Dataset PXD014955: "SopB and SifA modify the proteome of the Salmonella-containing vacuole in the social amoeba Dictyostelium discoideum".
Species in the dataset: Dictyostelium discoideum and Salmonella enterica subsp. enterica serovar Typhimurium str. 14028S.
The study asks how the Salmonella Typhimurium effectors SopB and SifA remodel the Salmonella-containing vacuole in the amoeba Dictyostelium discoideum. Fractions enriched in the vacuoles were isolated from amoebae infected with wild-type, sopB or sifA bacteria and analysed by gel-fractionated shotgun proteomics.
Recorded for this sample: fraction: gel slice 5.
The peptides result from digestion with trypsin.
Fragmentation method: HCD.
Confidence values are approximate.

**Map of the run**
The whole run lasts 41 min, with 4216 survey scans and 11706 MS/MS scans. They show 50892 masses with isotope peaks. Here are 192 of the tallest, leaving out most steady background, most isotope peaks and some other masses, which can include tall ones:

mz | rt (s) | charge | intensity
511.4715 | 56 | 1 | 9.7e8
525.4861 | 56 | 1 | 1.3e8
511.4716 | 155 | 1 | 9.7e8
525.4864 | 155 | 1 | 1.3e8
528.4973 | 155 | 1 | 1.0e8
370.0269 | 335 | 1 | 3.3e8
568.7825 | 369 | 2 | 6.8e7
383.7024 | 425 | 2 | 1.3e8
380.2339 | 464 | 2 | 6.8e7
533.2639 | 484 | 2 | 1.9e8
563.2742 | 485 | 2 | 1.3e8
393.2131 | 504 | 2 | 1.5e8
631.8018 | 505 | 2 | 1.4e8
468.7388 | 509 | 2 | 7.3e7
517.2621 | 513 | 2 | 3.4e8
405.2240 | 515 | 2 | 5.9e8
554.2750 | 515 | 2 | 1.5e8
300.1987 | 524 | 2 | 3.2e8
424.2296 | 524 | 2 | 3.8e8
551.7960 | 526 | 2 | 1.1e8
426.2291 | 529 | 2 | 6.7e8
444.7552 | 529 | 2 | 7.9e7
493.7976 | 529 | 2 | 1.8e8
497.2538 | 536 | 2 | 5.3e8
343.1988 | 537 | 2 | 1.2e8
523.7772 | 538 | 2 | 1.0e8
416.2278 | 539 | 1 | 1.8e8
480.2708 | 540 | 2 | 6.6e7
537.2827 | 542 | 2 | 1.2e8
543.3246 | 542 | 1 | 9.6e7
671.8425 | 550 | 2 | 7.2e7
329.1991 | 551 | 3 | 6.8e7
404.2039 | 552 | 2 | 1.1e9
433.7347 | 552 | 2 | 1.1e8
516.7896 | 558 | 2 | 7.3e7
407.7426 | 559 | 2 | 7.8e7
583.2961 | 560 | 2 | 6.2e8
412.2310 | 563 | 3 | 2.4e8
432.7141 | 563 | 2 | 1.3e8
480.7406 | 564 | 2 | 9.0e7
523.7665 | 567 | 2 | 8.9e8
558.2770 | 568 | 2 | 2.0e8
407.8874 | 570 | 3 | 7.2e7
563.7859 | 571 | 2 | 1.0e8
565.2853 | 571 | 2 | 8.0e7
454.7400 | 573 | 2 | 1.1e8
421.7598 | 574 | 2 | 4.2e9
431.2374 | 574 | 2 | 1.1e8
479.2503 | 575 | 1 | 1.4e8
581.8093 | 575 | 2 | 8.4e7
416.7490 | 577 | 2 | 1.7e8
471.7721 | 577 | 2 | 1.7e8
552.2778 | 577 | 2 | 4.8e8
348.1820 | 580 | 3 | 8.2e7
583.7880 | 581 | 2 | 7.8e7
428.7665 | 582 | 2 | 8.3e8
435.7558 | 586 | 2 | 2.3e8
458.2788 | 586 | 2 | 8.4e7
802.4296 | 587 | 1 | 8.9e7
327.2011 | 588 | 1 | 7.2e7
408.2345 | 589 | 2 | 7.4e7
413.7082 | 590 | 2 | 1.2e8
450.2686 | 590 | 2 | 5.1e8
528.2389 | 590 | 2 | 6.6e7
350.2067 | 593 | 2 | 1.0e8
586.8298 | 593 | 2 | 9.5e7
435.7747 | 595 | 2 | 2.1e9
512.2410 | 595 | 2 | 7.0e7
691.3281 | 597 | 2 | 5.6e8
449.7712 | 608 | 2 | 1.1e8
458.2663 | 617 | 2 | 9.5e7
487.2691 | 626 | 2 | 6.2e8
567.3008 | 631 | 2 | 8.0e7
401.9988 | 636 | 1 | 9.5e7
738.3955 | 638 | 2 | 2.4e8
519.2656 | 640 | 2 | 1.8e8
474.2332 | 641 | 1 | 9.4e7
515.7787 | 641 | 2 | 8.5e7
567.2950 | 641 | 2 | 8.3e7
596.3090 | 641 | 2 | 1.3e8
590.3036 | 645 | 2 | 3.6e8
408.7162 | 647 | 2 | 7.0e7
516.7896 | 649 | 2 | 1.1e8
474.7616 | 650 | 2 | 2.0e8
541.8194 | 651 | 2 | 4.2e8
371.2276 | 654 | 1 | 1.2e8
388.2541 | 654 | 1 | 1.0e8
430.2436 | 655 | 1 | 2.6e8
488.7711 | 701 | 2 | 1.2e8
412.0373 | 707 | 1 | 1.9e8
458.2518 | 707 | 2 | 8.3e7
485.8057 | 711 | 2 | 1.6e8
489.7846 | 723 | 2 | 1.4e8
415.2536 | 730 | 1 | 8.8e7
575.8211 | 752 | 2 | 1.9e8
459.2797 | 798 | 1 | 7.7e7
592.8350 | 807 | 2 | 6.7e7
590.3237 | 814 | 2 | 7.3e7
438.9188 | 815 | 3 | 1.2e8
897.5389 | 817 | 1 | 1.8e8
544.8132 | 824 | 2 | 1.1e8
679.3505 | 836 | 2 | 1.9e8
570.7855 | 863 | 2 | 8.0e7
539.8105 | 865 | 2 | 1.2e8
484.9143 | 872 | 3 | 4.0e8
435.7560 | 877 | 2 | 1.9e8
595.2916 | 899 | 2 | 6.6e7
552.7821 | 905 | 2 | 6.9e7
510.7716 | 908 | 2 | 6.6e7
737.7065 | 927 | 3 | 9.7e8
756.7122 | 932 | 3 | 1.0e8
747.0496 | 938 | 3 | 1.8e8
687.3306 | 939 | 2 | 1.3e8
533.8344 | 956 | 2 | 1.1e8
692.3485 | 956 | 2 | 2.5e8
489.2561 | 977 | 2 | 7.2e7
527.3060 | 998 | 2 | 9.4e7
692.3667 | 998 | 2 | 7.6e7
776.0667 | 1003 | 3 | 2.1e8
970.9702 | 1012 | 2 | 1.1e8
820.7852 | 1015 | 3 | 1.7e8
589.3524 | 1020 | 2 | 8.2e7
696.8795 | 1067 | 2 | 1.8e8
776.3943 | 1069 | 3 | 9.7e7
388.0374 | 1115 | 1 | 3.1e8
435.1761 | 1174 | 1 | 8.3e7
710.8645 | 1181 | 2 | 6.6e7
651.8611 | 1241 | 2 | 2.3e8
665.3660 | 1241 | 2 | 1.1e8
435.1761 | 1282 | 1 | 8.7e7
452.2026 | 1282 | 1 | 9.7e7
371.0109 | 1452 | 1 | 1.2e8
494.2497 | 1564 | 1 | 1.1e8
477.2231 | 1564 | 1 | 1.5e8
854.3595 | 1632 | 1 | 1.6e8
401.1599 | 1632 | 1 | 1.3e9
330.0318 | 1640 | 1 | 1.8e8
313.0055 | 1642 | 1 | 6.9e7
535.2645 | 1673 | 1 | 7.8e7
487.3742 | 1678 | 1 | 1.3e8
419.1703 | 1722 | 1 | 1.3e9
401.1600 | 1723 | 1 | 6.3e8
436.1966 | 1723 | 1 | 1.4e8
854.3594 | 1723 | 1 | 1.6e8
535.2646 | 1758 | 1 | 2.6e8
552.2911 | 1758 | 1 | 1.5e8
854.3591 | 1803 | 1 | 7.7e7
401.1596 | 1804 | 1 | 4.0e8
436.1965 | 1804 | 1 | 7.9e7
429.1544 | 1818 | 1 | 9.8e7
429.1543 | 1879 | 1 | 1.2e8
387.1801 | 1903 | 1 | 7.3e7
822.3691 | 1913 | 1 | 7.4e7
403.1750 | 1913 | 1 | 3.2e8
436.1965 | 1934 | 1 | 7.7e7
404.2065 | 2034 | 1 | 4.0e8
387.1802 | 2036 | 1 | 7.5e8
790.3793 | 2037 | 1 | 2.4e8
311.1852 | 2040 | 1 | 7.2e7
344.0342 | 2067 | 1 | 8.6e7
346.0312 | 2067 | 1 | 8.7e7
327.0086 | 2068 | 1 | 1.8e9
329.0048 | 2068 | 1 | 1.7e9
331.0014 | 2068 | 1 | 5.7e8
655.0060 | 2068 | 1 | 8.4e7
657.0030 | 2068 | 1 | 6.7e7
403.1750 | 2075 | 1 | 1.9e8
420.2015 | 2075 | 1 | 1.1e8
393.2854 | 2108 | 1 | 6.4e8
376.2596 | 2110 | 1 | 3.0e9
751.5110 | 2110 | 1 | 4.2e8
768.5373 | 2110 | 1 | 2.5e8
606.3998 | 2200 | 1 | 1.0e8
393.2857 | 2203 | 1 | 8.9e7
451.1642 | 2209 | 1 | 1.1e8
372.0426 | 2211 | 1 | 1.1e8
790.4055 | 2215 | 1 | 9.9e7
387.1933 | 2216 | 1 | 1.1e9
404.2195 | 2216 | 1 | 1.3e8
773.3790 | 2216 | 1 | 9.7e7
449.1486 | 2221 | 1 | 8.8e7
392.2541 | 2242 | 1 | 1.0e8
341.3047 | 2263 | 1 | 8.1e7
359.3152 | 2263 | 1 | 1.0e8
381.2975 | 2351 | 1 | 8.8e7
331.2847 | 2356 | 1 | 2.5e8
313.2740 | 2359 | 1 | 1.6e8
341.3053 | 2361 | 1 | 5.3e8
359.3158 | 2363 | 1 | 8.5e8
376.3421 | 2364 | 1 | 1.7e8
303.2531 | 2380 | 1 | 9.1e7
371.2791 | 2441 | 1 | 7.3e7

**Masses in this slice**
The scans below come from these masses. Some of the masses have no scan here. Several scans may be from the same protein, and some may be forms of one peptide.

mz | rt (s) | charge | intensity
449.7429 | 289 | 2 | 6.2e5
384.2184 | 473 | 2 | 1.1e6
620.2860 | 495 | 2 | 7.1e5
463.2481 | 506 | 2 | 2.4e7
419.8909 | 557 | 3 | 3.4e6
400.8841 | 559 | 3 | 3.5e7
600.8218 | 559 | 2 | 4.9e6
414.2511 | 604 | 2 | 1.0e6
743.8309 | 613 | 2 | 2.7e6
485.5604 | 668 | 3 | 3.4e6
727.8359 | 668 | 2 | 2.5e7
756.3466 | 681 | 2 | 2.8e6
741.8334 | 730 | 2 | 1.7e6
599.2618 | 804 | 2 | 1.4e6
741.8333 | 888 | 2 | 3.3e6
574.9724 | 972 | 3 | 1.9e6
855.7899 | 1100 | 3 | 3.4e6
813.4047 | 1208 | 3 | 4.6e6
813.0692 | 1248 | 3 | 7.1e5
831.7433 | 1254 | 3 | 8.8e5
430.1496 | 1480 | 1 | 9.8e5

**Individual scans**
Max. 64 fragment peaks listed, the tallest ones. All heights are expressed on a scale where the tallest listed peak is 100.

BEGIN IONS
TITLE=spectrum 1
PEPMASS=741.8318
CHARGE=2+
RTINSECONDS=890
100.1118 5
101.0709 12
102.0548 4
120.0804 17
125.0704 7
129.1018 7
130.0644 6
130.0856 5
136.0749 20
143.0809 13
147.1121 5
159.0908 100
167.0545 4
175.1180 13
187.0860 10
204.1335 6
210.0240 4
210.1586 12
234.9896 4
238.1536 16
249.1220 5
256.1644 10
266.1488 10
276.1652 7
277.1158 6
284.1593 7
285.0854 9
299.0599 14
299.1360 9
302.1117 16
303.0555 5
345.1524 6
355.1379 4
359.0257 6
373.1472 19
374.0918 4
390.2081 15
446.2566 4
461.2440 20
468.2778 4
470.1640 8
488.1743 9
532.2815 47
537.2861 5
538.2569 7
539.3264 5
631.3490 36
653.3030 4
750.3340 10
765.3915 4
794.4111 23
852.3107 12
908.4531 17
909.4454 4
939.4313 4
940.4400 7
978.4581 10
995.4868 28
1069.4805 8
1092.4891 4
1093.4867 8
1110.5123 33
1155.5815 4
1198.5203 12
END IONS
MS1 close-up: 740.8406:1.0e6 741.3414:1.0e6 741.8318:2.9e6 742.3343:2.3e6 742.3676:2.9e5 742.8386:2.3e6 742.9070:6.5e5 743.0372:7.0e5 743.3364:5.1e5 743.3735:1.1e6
Sequence: [+27.9949]-SAWDSNYVAANTR (prob. 65%); alternatively S[+27.9949]AWDSNYVAANTR (prob. 20%)
Positional isomers that this scan does not fully resolve.
Fragment assignments, assuming the first:
* 136.0749 = imm(Y)
* 143.0809 = internal-AA
* 159.0908 = imm(W)
* 175.1180 = y1
* 276.1652 = y2
* 302.1117 = internal-WD
* 345.1524 = a3
* 355.1379 = b3-H2O
* 373.1472 = b3
* 390.2081 = y3
* 461.2440 = y4
* 470.1640 = b4-H2O
* 488.1743 = b4
* 532.2815 = y5
* 631.3490 = y6
* 794.4111 = y7
* 852.3107 = b7
* 908.4531 = y8
* 978.4581 = y9-NH3
* 995.4868 = y9
* 1093.4867 = y10-NH3
* 1110.5123 = y10

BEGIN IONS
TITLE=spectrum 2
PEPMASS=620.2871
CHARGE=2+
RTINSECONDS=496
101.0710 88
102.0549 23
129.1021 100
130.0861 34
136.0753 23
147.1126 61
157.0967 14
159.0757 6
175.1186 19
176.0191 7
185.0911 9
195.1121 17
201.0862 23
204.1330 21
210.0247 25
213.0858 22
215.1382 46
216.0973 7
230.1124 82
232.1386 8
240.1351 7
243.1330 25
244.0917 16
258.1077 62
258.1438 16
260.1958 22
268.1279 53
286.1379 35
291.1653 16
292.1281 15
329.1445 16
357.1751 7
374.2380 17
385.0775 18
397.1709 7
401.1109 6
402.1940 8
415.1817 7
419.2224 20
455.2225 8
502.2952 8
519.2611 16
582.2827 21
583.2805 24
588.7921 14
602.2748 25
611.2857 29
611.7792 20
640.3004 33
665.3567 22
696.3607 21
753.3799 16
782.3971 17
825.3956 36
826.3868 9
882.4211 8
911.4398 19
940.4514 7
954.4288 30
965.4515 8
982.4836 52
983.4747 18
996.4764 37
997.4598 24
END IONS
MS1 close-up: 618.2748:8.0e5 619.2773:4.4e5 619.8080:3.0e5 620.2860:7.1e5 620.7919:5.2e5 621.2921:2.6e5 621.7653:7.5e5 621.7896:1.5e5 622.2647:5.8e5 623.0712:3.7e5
Sequence: [+27.9949]-KEEC[+57.0215]YQNLK (prob. 80%); alternatively K[+27.9949]EEC[+57.0215]YQNLK (prob. 5%)
Positional isomers that this scan does not fully resolve.
Fragment assignments, assuming the first:
* 101.0710 = imm(Q)
* 102.0549 = imm(E)
* 129.1021 = a1
* 130.0861 = y1-NH3
* 136.0753 = imm(Y)
* 147.1126 = y1
* 157.0967 = b1
* 258.1438 = a2
* 260.1958 = y2
* 268.1279 = b2-H2O
* 286.1379 = b2
* 374.2380 = y3
* 397.1709 = b3-H2O
* 415.1817 = b3
* 502.2952 = y4
* 611.2857 = parent-H2O(2+)
* 611.7792 = parent-NH3(2+)
* 665.3567 = y5
* 825.3956 = y6
* 954.4288 = y7

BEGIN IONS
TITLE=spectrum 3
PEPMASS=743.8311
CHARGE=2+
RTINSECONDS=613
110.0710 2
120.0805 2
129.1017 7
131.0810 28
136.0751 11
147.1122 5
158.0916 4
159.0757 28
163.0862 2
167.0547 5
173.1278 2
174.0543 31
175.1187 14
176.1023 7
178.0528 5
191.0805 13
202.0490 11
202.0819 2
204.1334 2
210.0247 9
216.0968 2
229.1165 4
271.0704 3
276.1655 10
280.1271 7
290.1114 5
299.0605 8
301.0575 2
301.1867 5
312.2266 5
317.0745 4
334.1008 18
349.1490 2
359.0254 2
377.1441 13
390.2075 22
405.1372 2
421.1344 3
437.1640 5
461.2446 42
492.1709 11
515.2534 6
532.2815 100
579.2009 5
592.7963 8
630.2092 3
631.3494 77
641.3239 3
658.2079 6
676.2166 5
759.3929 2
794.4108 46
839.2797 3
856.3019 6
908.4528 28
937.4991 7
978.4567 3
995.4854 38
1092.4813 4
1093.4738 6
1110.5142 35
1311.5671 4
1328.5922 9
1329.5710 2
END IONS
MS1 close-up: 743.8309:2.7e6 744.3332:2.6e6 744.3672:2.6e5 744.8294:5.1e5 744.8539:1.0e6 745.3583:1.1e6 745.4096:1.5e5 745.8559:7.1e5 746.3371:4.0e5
Sequence: SAW[+31.9898]DSNYVAANTR (prob. 90%)
Fragment assignments:
* 131.0810 = a2
* 136.0751 = imm(Y)
* 158.0916 = y1-NH3
* 159.0757 = b2
* 175.1187 = y1
* 202.0819 = internal-SN
* 216.0968 = internal-NT
* 276.1655 = y2
* 290.1114 = internal-AW[+31.9898]
* 334.1008 = internal-W[+31.9898]D
* 349.1490 = a3
* 377.1441 = b3
* 390.2075 = y3
* 405.1372 = internal-AW[+31.9898]D
* 421.1344 = internal-W[+31.9898]DS
* 461.2446 = y4
* 492.1709 = b4
* 515.2534 = y5-NH3
* 532.2815 = y5
* 579.2009 = b5
* 631.3494 = y6
* 676.2166 = b6-NH3
* 794.4108 = y7
* 839.2797 = b7-NH3
* 856.3019 = b7
* 908.4528 = y8
* 978.4567 = y9-NH3
* 995.4854 = y9
* 1110.5142 = y10
* 1328.5922 = y11

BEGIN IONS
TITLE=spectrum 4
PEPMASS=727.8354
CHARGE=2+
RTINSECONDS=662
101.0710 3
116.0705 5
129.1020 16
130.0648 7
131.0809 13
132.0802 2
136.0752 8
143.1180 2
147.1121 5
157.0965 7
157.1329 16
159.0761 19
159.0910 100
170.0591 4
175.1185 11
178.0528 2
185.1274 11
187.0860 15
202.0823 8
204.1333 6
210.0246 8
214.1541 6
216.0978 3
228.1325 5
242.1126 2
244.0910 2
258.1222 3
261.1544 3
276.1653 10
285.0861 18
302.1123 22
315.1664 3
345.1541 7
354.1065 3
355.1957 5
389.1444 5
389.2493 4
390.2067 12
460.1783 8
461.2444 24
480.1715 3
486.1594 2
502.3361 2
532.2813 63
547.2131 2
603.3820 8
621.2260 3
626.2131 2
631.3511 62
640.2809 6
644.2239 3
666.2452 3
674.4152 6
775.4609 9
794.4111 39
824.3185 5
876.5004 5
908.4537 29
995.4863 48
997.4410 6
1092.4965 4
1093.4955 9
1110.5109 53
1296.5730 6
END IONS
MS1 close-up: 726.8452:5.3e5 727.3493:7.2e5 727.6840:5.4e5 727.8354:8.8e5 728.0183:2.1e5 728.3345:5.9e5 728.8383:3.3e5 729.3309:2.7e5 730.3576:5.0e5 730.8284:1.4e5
Relative to scan 3, the neutral mass is about 31.99 Da lighter. Shared peaks include that scan's y3, y4, y5, y6, y7, y8, y9 and y10. Moved by the same mass: that scan's b3 to 345.1541, b4 to 460.1783, b5 to 547.2131, b7 to 824.3185.
Sequence: SAWDSNYVAANTR (prob. 99%)
Fragment assignments:
* 131.0809 = a2
* 136.0752 = imm(Y)
* 159.0761 = b2
* 159.0910 = imm(W)
* 175.1185 = y1
* 202.0823 = internal-SN
* 216.0978 = internal-NT
* 258.1222 = internal-AW
* 276.1653 = y2
* 302.1123 = internal-WD
* 345.1541 = b3
* 389.1444 = internal-WDS
* 390.2067 = y3
* 460.1783 = b4
* 461.2444 = y4
* 480.1715 = internal-DSNY
* 532.2813 = y5
* 547.2131 = b5
* 631.3511 = y6
* 640.2809 = y11-NH3(2+)
* 644.2239 = b6-NH3
* 794.4111 = y7
* 824.3185 = b7
* 908.4537 = y8
* 995.4863 = y9
* 1092.4965 = y10-H2O
* 1093.4955 = y10-NH3
* 1110.5109 = y10

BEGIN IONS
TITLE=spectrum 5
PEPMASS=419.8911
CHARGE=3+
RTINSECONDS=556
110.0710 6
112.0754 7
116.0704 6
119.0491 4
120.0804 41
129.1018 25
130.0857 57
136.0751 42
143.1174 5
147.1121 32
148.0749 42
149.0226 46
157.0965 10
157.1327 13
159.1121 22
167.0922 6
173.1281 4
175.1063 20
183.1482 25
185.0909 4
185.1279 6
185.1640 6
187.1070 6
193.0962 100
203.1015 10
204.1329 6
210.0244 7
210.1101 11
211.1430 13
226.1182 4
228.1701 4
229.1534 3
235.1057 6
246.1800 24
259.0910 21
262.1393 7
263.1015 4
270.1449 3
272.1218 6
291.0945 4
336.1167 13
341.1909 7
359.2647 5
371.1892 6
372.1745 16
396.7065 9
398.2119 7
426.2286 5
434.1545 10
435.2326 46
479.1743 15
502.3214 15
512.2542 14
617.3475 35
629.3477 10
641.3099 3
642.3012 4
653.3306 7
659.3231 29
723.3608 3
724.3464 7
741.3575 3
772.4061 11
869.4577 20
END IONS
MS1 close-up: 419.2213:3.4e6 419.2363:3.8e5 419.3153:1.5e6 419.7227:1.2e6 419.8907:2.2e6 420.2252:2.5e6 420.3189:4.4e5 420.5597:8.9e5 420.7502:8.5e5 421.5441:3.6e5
Sequence: TTSVPLFNGH[+57.0215]K (prob. 75%)
Fragment assignments:
* 110.0710 = imm(H)
* 120.0804 = imm(F)
* 129.1018 = y1-H2O
* 130.0857 = y1-NH3
* 147.1121 = y1
* 175.1063 = a2
* 185.0909 = b2-H2O
* 203.1015 = b2
* 262.1393 = a3
* 272.1218 = b3-H2O
* 341.1909 = y2
* 371.1892 = b4-H2O
* 398.2119 = y3
* 435.2326 = y7(2+)
* 512.2542 = y4
* 642.3012 = y5-NH3
* 659.3231 = y5
* 772.4061 = y6
* 869.4577 = y7

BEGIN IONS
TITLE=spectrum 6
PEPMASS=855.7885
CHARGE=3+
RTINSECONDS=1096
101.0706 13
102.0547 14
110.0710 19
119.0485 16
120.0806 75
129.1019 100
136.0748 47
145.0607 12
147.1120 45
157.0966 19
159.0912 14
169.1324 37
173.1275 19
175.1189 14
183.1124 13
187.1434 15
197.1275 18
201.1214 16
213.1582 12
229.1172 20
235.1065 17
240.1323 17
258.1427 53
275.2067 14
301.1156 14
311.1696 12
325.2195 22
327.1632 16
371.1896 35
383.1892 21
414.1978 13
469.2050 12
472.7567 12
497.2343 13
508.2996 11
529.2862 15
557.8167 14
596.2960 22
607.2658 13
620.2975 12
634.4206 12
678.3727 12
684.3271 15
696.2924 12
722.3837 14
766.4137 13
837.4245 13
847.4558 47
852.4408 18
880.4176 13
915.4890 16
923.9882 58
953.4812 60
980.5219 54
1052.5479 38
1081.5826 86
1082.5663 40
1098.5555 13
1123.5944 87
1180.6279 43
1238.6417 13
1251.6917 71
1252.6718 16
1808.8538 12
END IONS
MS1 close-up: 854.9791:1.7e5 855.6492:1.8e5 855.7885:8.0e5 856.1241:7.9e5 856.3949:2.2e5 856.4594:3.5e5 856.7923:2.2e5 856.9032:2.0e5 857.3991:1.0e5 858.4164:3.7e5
Sequence: unknown

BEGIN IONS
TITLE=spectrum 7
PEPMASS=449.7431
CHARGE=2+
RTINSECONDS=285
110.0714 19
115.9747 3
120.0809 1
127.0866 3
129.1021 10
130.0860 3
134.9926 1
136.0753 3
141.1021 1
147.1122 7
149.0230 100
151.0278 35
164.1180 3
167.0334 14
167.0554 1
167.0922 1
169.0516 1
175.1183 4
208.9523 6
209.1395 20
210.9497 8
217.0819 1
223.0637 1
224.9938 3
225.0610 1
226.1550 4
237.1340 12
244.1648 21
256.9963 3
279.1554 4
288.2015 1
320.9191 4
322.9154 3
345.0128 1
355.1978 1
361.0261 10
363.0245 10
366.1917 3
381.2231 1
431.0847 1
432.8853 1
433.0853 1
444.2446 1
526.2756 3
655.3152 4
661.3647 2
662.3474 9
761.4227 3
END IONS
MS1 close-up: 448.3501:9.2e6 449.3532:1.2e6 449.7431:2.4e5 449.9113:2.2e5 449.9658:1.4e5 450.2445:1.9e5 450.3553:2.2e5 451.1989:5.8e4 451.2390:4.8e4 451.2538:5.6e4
Sequence: HVFAAQ[+0.9840]PK (prob. 99%)
Fragment assignments:
* 110.0714 = imm(H)
* 120.0809 = imm(F)
* 129.1021 = y1-H2O
* 130.0860 = y1-NH3
* 147.1122 = y1
* 209.1395 = a2
* 226.1550 = y2-H2O
* 237.1340 = b2
* 244.1648 = y2
* 355.1978 = y3-H2O
* 366.1917 = b3-H2O
* 444.2446 = y4
* 526.2756 = b5
* 655.3152 = b6
* 662.3474 = y6
* 761.4227 = y7

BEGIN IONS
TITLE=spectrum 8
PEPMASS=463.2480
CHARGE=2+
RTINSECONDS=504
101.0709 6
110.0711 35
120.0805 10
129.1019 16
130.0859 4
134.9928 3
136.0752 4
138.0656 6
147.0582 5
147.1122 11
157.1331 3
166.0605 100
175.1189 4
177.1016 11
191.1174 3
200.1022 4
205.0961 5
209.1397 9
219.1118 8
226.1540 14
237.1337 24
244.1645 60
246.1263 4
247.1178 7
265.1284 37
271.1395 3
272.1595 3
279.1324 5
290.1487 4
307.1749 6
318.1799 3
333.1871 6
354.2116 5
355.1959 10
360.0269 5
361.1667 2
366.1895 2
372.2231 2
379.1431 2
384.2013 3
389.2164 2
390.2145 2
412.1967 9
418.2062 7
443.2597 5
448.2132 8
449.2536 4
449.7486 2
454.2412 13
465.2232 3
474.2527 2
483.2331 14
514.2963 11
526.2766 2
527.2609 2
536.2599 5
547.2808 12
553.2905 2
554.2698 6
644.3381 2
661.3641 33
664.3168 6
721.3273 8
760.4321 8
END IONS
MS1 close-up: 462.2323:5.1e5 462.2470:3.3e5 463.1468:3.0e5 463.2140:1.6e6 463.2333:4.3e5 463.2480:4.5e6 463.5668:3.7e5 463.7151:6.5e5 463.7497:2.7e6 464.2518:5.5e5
Sequence: [+27.9949]-HVFAAQPK (prob. 90%)
Fragment assignments:
* 101.0709 = imm(Q)
* 110.0711 = imm(H)
* 120.0805 = imm(F)
* 129.1019 = y1-H2O
* 130.0859 = y1-NH3
* 138.0656 = a1
* 147.1122 = y1
* 166.0605 = b1
* 191.1174 = internal-FA-CO
* 200.1022 = internal-AQ
* 219.1118 = internal-FA
* 226.1540 = y2-H2O
* 237.1337 = a2
* 244.1645 = y2
* 247.1178 = b2-H2O
* 265.1284 = b2
* 271.1395 = internal-AAQ
* 290.1487 = internal-FAA
* 318.1799 = internal-VFA
* 354.2116 = y3-H2O
* 355.1959 = y3-NH3
* 372.2231 = y3
* 384.2013 = a3
* 389.2164 = internal-VFAA
* 412.1967 = b3
* 418.2062 = internal-FAAQ
* 443.2597 = y4
* 454.2412 = parent-H2O(2+)
* 465.2232 = b4-H2O
* 483.2331 = b4
* 514.2963 = y5
* 526.2766 = a5
* 536.2599 = b5-H2O
* 554.2698 = b5
* 644.3381 = y6-NH3
* 661.3641 = y6
* 664.3168 = b6-H2O
* 760.4321 = y7

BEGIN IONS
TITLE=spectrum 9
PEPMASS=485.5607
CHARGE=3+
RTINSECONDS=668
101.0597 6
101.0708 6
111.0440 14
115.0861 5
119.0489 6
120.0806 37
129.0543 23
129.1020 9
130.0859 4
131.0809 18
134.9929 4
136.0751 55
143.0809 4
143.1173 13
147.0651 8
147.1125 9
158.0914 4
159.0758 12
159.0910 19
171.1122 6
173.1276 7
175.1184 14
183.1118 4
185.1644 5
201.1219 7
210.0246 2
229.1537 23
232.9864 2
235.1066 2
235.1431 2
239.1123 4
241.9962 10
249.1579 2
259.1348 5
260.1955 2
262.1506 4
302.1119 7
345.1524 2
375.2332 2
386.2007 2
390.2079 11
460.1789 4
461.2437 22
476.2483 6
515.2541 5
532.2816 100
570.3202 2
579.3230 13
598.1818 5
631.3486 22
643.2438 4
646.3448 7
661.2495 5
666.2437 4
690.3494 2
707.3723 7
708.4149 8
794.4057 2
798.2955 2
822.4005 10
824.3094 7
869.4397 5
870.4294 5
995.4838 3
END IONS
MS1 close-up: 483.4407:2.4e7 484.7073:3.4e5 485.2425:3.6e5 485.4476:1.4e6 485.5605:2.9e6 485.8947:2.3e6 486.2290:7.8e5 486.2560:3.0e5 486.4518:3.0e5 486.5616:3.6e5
Same neutral mass as scan 4, at another charge and at about the same time. Recurring here: scan 4's b7, y1, y3, y4, y5, y6, y7 and y9.
Sequence: SAWDSNYVAANTR (prob. 99%)
Fragment assignments:
* 115.0861 = internal-AA-CO
* 131.0809 = a2
* 136.0751 = imm(Y)
* 143.0809 = internal-AA
* 143.1173 = internal-VA-CO
* 158.0914 = y1-NH3
* 159.0758 = b2
* 159.0910 = imm(W)
* 171.1122 = internal-VA
* 175.1184 = y1
* 259.1348 = y2-NH3
* 302.1119 = internal-WD
* 345.1524 = b3
* 390.2079 = y3
* 460.1789 = b4
* 461.2437 = y4
* 515.2541 = y5-NH3
* 532.2816 = y5
* 631.3486 = y6
* 643.2438 = b6-H2O
* 661.2495 = b6
* 794.4057 = y7
* 824.3094 = b7
* 995.4838 = y9

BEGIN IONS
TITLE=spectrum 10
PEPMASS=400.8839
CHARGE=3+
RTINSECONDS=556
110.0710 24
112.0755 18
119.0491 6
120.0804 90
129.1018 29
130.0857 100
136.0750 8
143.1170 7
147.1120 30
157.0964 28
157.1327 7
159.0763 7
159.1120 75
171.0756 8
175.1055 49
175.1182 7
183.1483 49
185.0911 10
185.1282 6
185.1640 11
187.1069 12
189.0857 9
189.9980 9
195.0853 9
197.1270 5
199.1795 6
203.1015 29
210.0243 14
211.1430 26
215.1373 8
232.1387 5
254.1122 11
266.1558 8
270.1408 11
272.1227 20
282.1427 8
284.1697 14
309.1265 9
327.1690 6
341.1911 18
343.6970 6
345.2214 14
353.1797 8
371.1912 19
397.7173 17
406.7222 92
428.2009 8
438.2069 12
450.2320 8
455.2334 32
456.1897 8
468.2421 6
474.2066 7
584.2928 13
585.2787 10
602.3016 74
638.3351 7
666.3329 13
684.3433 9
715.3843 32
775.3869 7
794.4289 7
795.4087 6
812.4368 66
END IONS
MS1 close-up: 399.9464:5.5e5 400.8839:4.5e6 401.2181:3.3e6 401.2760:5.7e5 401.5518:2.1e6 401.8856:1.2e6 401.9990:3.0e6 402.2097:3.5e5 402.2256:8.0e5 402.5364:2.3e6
Sequence: TTSVPLFNGHK (prob. 99%)
Fragment assignments:
* 110.0710 = imm(H)
* 120.0804 = imm(F)
* 129.1018 = y1-H2O
* 130.0857 = y1-NH3
* 147.1120 = y1
* 159.1120 = internal-SV-CO
* 171.0756 = internal-TS-H2O
* 175.1055 = a2
* 183.1483 = internal-PL-CO
* 185.0911 = b2-H2O
* 187.1069 = internal-SV
* 189.0857 = internal-TS
* 195.0853 = internal-GH
* 197.1270 = internal-VP
* 203.1015 = b2
* 211.1430 = internal-PL
* 272.1227 = b3-H2O
* 284.1697 = y2
* 309.1265 = internal-NGH
* 341.1911 = y3
* 371.1912 = b4-H2O
* 406.7222 = y7(2+)
* 438.2069 = y4-NH3
* 455.2334 = y4
* 468.2421 = b5-H2O
* 585.2787 = y5-NH3
* 602.3016 = y5
* 666.3329 = internal-PLFNGH
* 715.3843 = y6
* 795.4087 = y7-NH3
* 812.4368 = y7

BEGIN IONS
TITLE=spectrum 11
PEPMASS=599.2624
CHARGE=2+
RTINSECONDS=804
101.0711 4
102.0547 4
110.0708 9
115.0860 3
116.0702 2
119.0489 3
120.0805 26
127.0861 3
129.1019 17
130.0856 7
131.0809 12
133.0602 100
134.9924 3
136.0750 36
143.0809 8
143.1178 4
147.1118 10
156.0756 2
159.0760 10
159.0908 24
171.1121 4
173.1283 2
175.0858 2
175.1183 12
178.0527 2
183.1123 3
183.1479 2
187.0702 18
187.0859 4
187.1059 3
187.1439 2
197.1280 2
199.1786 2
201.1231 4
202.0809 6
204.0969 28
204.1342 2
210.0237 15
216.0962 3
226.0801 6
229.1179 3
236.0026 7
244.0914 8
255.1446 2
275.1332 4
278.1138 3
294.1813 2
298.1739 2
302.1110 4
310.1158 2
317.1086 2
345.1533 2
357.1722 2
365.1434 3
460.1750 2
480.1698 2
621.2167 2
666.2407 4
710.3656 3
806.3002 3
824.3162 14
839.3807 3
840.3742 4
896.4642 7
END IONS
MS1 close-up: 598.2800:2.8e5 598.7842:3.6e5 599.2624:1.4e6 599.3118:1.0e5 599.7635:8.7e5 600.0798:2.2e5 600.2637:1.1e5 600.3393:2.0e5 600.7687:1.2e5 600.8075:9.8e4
Against scan 4, this peptide measures about 257.15 Da lighter. Shared peaks include that scan's b2, b3, b4 and b7. Shifted by that mass: scan 4's y3 to 133.0602 (y1 here), y4 to 204.0969 (y2 here), y5 to 275.1332 (y3 here).
Sequence: SAWDSNYVAAN (prob. 99%)
Fragment assignments:
* 115.0860 = internal-AA-CO
* 131.0809 = a2
* 133.0602 = y1
* 136.0750 = imm(Y)
* 143.0809 = internal-AA
* 143.1178 = internal-VA-CO
* 159.0760 = b2
* 159.0908 = imm(W)
* 171.1121 = internal-VA
* 187.0702 = y2-NH3
* 202.0809 = internal-SN
* 204.0969 = y2
* 275.1332 = y3
* 278.1138 = internal-NY
* 302.1110 = internal-WD
* 317.1086 = internal-DSN
* 345.1533 = b3
* 357.1722 = y4-NH3
* 365.1434 = internal-SNY
* 460.1750 = b4
* 480.1698 = internal-DSNY
* 806.3002 = b7-H2O
* 824.3162 = b7

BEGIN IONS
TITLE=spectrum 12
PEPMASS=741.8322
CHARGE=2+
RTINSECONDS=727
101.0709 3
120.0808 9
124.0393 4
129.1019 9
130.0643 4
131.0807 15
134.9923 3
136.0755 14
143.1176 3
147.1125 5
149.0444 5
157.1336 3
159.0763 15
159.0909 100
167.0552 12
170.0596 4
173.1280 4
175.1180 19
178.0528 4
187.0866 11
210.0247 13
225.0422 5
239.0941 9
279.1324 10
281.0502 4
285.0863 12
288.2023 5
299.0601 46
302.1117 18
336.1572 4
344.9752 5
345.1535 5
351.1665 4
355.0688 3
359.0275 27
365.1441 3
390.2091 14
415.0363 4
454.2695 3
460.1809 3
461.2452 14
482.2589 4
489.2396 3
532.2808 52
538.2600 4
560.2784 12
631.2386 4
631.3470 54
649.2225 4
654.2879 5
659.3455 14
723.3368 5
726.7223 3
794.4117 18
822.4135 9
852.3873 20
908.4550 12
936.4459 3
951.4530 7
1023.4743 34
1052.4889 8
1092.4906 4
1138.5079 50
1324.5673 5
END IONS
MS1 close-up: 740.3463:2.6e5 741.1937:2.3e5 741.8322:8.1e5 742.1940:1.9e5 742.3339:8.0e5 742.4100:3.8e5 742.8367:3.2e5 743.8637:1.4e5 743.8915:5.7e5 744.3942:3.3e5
Relative to scan 9, the neutral mass is about 27.99 Da heavier. Shared peaks include that scan's b3, b4, y1, y3, y4, y5, y6 and y7. Shifted by that mass: scan 9's y9 to 1023.4743.
Sequence: SAWDS[+27.9949]NYVAANTR (prob. 90%)
Fragment assignments:
* 131.0807 = a2
* 136.0755 = imm(Y)
* 159.0763 = b2
* 159.0909 = imm(W)
* 175.1180 = y1
* 302.1117 = internal-WD
* 345.1535 = b3
* 390.2091 = y3
* 460.1809 = b4
* 461.2452 = y4
* 532.2808 = y5
* 631.3470 = y6
* 654.2879 = y11-NH3(2+)
* 794.4117 = y7
* 908.4550 = y8
* 1023.4743 = y9
* 1138.5079 = y10

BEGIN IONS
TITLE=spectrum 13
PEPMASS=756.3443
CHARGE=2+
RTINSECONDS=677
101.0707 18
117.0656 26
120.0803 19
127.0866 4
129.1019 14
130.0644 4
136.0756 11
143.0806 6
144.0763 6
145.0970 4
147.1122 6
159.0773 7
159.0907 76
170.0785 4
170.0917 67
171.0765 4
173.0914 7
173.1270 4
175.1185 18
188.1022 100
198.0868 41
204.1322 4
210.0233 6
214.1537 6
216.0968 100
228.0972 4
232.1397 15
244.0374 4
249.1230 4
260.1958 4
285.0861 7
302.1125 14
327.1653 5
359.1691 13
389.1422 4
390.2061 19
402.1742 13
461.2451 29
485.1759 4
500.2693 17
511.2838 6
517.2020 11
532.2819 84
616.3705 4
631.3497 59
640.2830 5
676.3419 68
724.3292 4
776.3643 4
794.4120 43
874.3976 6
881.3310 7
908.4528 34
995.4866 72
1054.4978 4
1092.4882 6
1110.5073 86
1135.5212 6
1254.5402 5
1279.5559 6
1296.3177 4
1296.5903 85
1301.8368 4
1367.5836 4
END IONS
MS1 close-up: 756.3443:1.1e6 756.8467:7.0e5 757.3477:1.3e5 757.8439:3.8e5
Compared with scan 9, the neutral mass is about 57.01 Da heavier. Shared peaks include scan 9's y1, y3, y4, y5, y6, y7 and y9. Moved by the same mass: that scan's b2 to 216.0968, b3 to 402.1742, b4 to 517.2020, b7 to 881.3310.
Sequence: [+57.0215]-SAWDSNYVAANTR (prob. 70%)
Fragment assignments:
* 117.0656 = a1
* 136.0756 = imm(Y)
* 143.0806 = internal-AA
* 159.0907 = imm(W)
* 175.1185 = y1
* 188.1022 = a2
* 198.0868 = b2-H2O
* 216.0968 = b2
* 302.1125 = internal-WD
* 389.1422 = internal-WDS
* 390.2061 = y3
* 402.1742 = b3
* 461.2451 = y4
* 517.2020 = b4
* 532.2819 = y5
* 631.3497 = y6
* 640.2830 = y11-NH3(2+)
* 794.4120 = y7
* 881.3310 = b7
* 908.4528 = y8
* 995.4866 = y9
* 1110.5073 = y10
* 1279.5559 = y11-NH3
* 1296.5903 = y11

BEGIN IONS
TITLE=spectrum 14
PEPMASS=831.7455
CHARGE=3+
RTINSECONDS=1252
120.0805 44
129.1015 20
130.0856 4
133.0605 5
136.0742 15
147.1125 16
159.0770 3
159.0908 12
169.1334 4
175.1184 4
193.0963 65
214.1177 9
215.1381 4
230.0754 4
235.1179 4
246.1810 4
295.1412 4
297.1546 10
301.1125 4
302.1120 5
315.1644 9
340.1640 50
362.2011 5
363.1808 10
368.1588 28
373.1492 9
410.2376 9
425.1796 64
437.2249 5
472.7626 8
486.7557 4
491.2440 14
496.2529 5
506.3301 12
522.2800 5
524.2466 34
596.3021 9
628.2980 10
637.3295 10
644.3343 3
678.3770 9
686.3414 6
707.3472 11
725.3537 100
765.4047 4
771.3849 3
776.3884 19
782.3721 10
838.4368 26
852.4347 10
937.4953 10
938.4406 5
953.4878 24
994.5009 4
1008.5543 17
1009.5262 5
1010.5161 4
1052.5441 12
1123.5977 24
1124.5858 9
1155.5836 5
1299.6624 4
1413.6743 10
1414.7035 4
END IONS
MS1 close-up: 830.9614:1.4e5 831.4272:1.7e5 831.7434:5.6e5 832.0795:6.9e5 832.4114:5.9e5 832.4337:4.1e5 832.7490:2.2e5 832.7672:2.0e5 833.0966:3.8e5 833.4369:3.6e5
Sequence: [+57.0215]-YFGVIWDAAGGGSFAVIPHEASGK (prob. 75%)
Fragment assignments:
* 120.0805 = imm(F)
* 129.1015 = y1-H2O
* 130.0856 = y1-NH3
* 136.0742 = imm(Y)
* 147.1125 = y1
* 159.0770 = internal-AS
* 159.0908 = imm(W)
* 193.0963 = a1
* 235.1179 = internal-PH
* 302.1120 = internal-WD
* 340.1640 = a2
* 362.2011 = y4
* 363.1808 = y7(2+)
* 368.1588 = b2
* 373.1492 = internal-WDA
* 425.1796 = b3
* 491.2440 = y5
* 496.2529 = a4
* 524.2466 = b4
* 628.2980 = y6
* 637.3295 = b5
* 725.3537 = y7
* 838.4368 = y8
* 937.4953 = y9
* 938.4406 = b7
* 1299.6624 = y13

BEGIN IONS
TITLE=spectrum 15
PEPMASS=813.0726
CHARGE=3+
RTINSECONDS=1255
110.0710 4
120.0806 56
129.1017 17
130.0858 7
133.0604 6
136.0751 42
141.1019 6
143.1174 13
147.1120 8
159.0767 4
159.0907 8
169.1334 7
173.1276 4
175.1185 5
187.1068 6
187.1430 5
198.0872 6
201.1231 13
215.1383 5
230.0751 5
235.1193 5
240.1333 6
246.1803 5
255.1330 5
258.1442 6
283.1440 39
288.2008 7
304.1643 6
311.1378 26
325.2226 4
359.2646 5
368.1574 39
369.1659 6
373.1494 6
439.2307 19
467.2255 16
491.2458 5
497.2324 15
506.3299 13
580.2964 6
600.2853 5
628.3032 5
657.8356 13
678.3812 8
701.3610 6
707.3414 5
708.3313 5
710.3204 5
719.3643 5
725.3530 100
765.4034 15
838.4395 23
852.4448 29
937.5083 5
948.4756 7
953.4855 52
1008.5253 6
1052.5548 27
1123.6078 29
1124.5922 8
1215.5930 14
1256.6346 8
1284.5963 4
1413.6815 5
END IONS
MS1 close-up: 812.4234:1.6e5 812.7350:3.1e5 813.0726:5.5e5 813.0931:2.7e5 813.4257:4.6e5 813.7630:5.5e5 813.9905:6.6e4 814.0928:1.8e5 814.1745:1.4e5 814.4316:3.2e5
Sequence: YFGVIWDAAGGGSFAVIPHEASGK with an M+1 precursor (prob. 90%)
Fragment assignments:
* 110.0710 = imm(H)
* 120.0806 = imm(F)
* 129.1017 = y1-H2O
* 130.0858 = y1-NH3
* 136.0751 = imm(Y)
* 147.1120 = y1
* 159.0767 = internal-AS
* 159.0907 = imm(W)
* 187.1068 = y2-NH3
* 235.1193 = internal-PH
* 283.1440 = a2
* 304.1643 = internal-FGV
* 311.1378 = b2
* 368.1574 = b3
* 373.1494 = internal-WDA
* 439.2307 = a4
* 467.2255 = b4
* 491.2458 = y5
* 628.3032 = y6
* 707.3414 = y7-H2O
* 708.3313 = y7-NH3
* 725.3530 = y7
* 838.4395 = y8
* 937.5083 = y9

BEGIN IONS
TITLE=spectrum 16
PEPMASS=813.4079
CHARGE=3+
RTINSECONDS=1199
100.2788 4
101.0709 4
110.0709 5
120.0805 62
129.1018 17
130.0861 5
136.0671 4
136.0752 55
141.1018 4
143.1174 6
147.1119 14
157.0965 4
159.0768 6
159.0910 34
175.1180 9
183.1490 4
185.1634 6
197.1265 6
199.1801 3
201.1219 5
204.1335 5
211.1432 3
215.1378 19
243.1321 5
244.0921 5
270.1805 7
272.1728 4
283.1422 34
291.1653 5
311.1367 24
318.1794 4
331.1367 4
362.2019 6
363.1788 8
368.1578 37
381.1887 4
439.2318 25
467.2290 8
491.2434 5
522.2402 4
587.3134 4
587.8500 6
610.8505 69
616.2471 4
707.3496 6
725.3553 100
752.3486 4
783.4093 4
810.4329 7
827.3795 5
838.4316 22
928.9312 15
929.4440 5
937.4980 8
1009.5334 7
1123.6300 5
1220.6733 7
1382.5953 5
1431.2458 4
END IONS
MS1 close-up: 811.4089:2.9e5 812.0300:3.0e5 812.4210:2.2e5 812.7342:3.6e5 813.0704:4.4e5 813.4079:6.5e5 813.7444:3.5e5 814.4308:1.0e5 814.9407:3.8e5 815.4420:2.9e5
Sequence: YFGVIWDAAGGGSFAVIPHEASGK with an M+2 precursor (prob. 99%)
Fragment assignments:
* 110.0709 = imm(H)
* 120.0805 = imm(F)
* 129.1018 = y1-H2O
* 130.0861 = y1-NH3
* 136.0752 = imm(Y)
* 147.1119 = y1
* 157.0965 = internal-GV
* 159.0768 = internal-AS
* 159.0910 = imm(W)
* 183.1490 = internal-IP-CO
* 204.1335 = y2
* 211.1432 = internal-IP
* 270.1805 = internal-GVI
* 283.1422 = a2
* 291.1653 = y3
* 311.1367 = b2
* 318.1794 = internal-FAV
* 362.2019 = y4
* 363.1788 = y7(2+)
* 368.1578 = b3
* 439.2318 = a4
* 467.2290 = b4
* 491.2434 = y5
* 707.3496 = y15(2+)
* 725.3553 = y7
* 827.3795 = y18-NH3(2+)
* 838.4316 = y8
* 928.9312 = y19(2+)
* 937.4980 = y9

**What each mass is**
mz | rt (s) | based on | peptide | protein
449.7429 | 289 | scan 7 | HVFAAQ[+0.9840]PK | corA
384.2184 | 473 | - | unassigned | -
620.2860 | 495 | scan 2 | [+27.9949]-KEEC[+57.0215]YQNLK (site uncertain) | corA
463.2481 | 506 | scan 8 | [+27.9949]-HVFAAQPK | corA
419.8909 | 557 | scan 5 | TTSVPLFNGH[+57.0215]K (uncertain) | corA, if the peptide is right
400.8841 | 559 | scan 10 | TTSVPLFNGHK | corA
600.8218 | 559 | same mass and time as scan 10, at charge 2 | TTSVPLFNGHK | corA
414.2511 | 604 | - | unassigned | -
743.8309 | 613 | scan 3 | SAW[+31.9898]DSNYVAANTR | corA
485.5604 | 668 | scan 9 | SAWDSNYVAANTR | corA
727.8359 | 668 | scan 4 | SAWDSNYVAANTR | corA
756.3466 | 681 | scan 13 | [+57.0215]-SAWDSNYVAANTR (uncertain) | corA, if the peptide is right
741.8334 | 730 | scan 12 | SAWDS[+27.9949]NYVAANTR | corA
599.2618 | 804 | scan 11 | SAWDSNYVAAN | corA
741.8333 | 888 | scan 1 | [+27.9949]-SAWDSNYVAANTR (site uncertain) | corA
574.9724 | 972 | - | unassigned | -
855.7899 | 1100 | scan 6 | unassigned | -
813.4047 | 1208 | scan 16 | YFGVIWDAAGGGSFAVIPHEASGK with an M+2 precursor | corA
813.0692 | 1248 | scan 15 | YFGVIWDAAGGGSFAVIPHEASGK with an M+1 precursor | corA
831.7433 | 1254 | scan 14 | [+57.0215]-YFGVIWDAAGGGSFAVIPHEASGK (uncertain) | corA, if the peptide is right
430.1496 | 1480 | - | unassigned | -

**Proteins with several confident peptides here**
- Scans 1, 2, 3, 4, 7, 8, 9, 10, 11, 12, 15 and 16: 6 peptides of Coronin-A (corA, P27133). These scans cover residues 12-28 and 32-79 of its 445 residues. Scans 5, 13 and 14 may belong here too.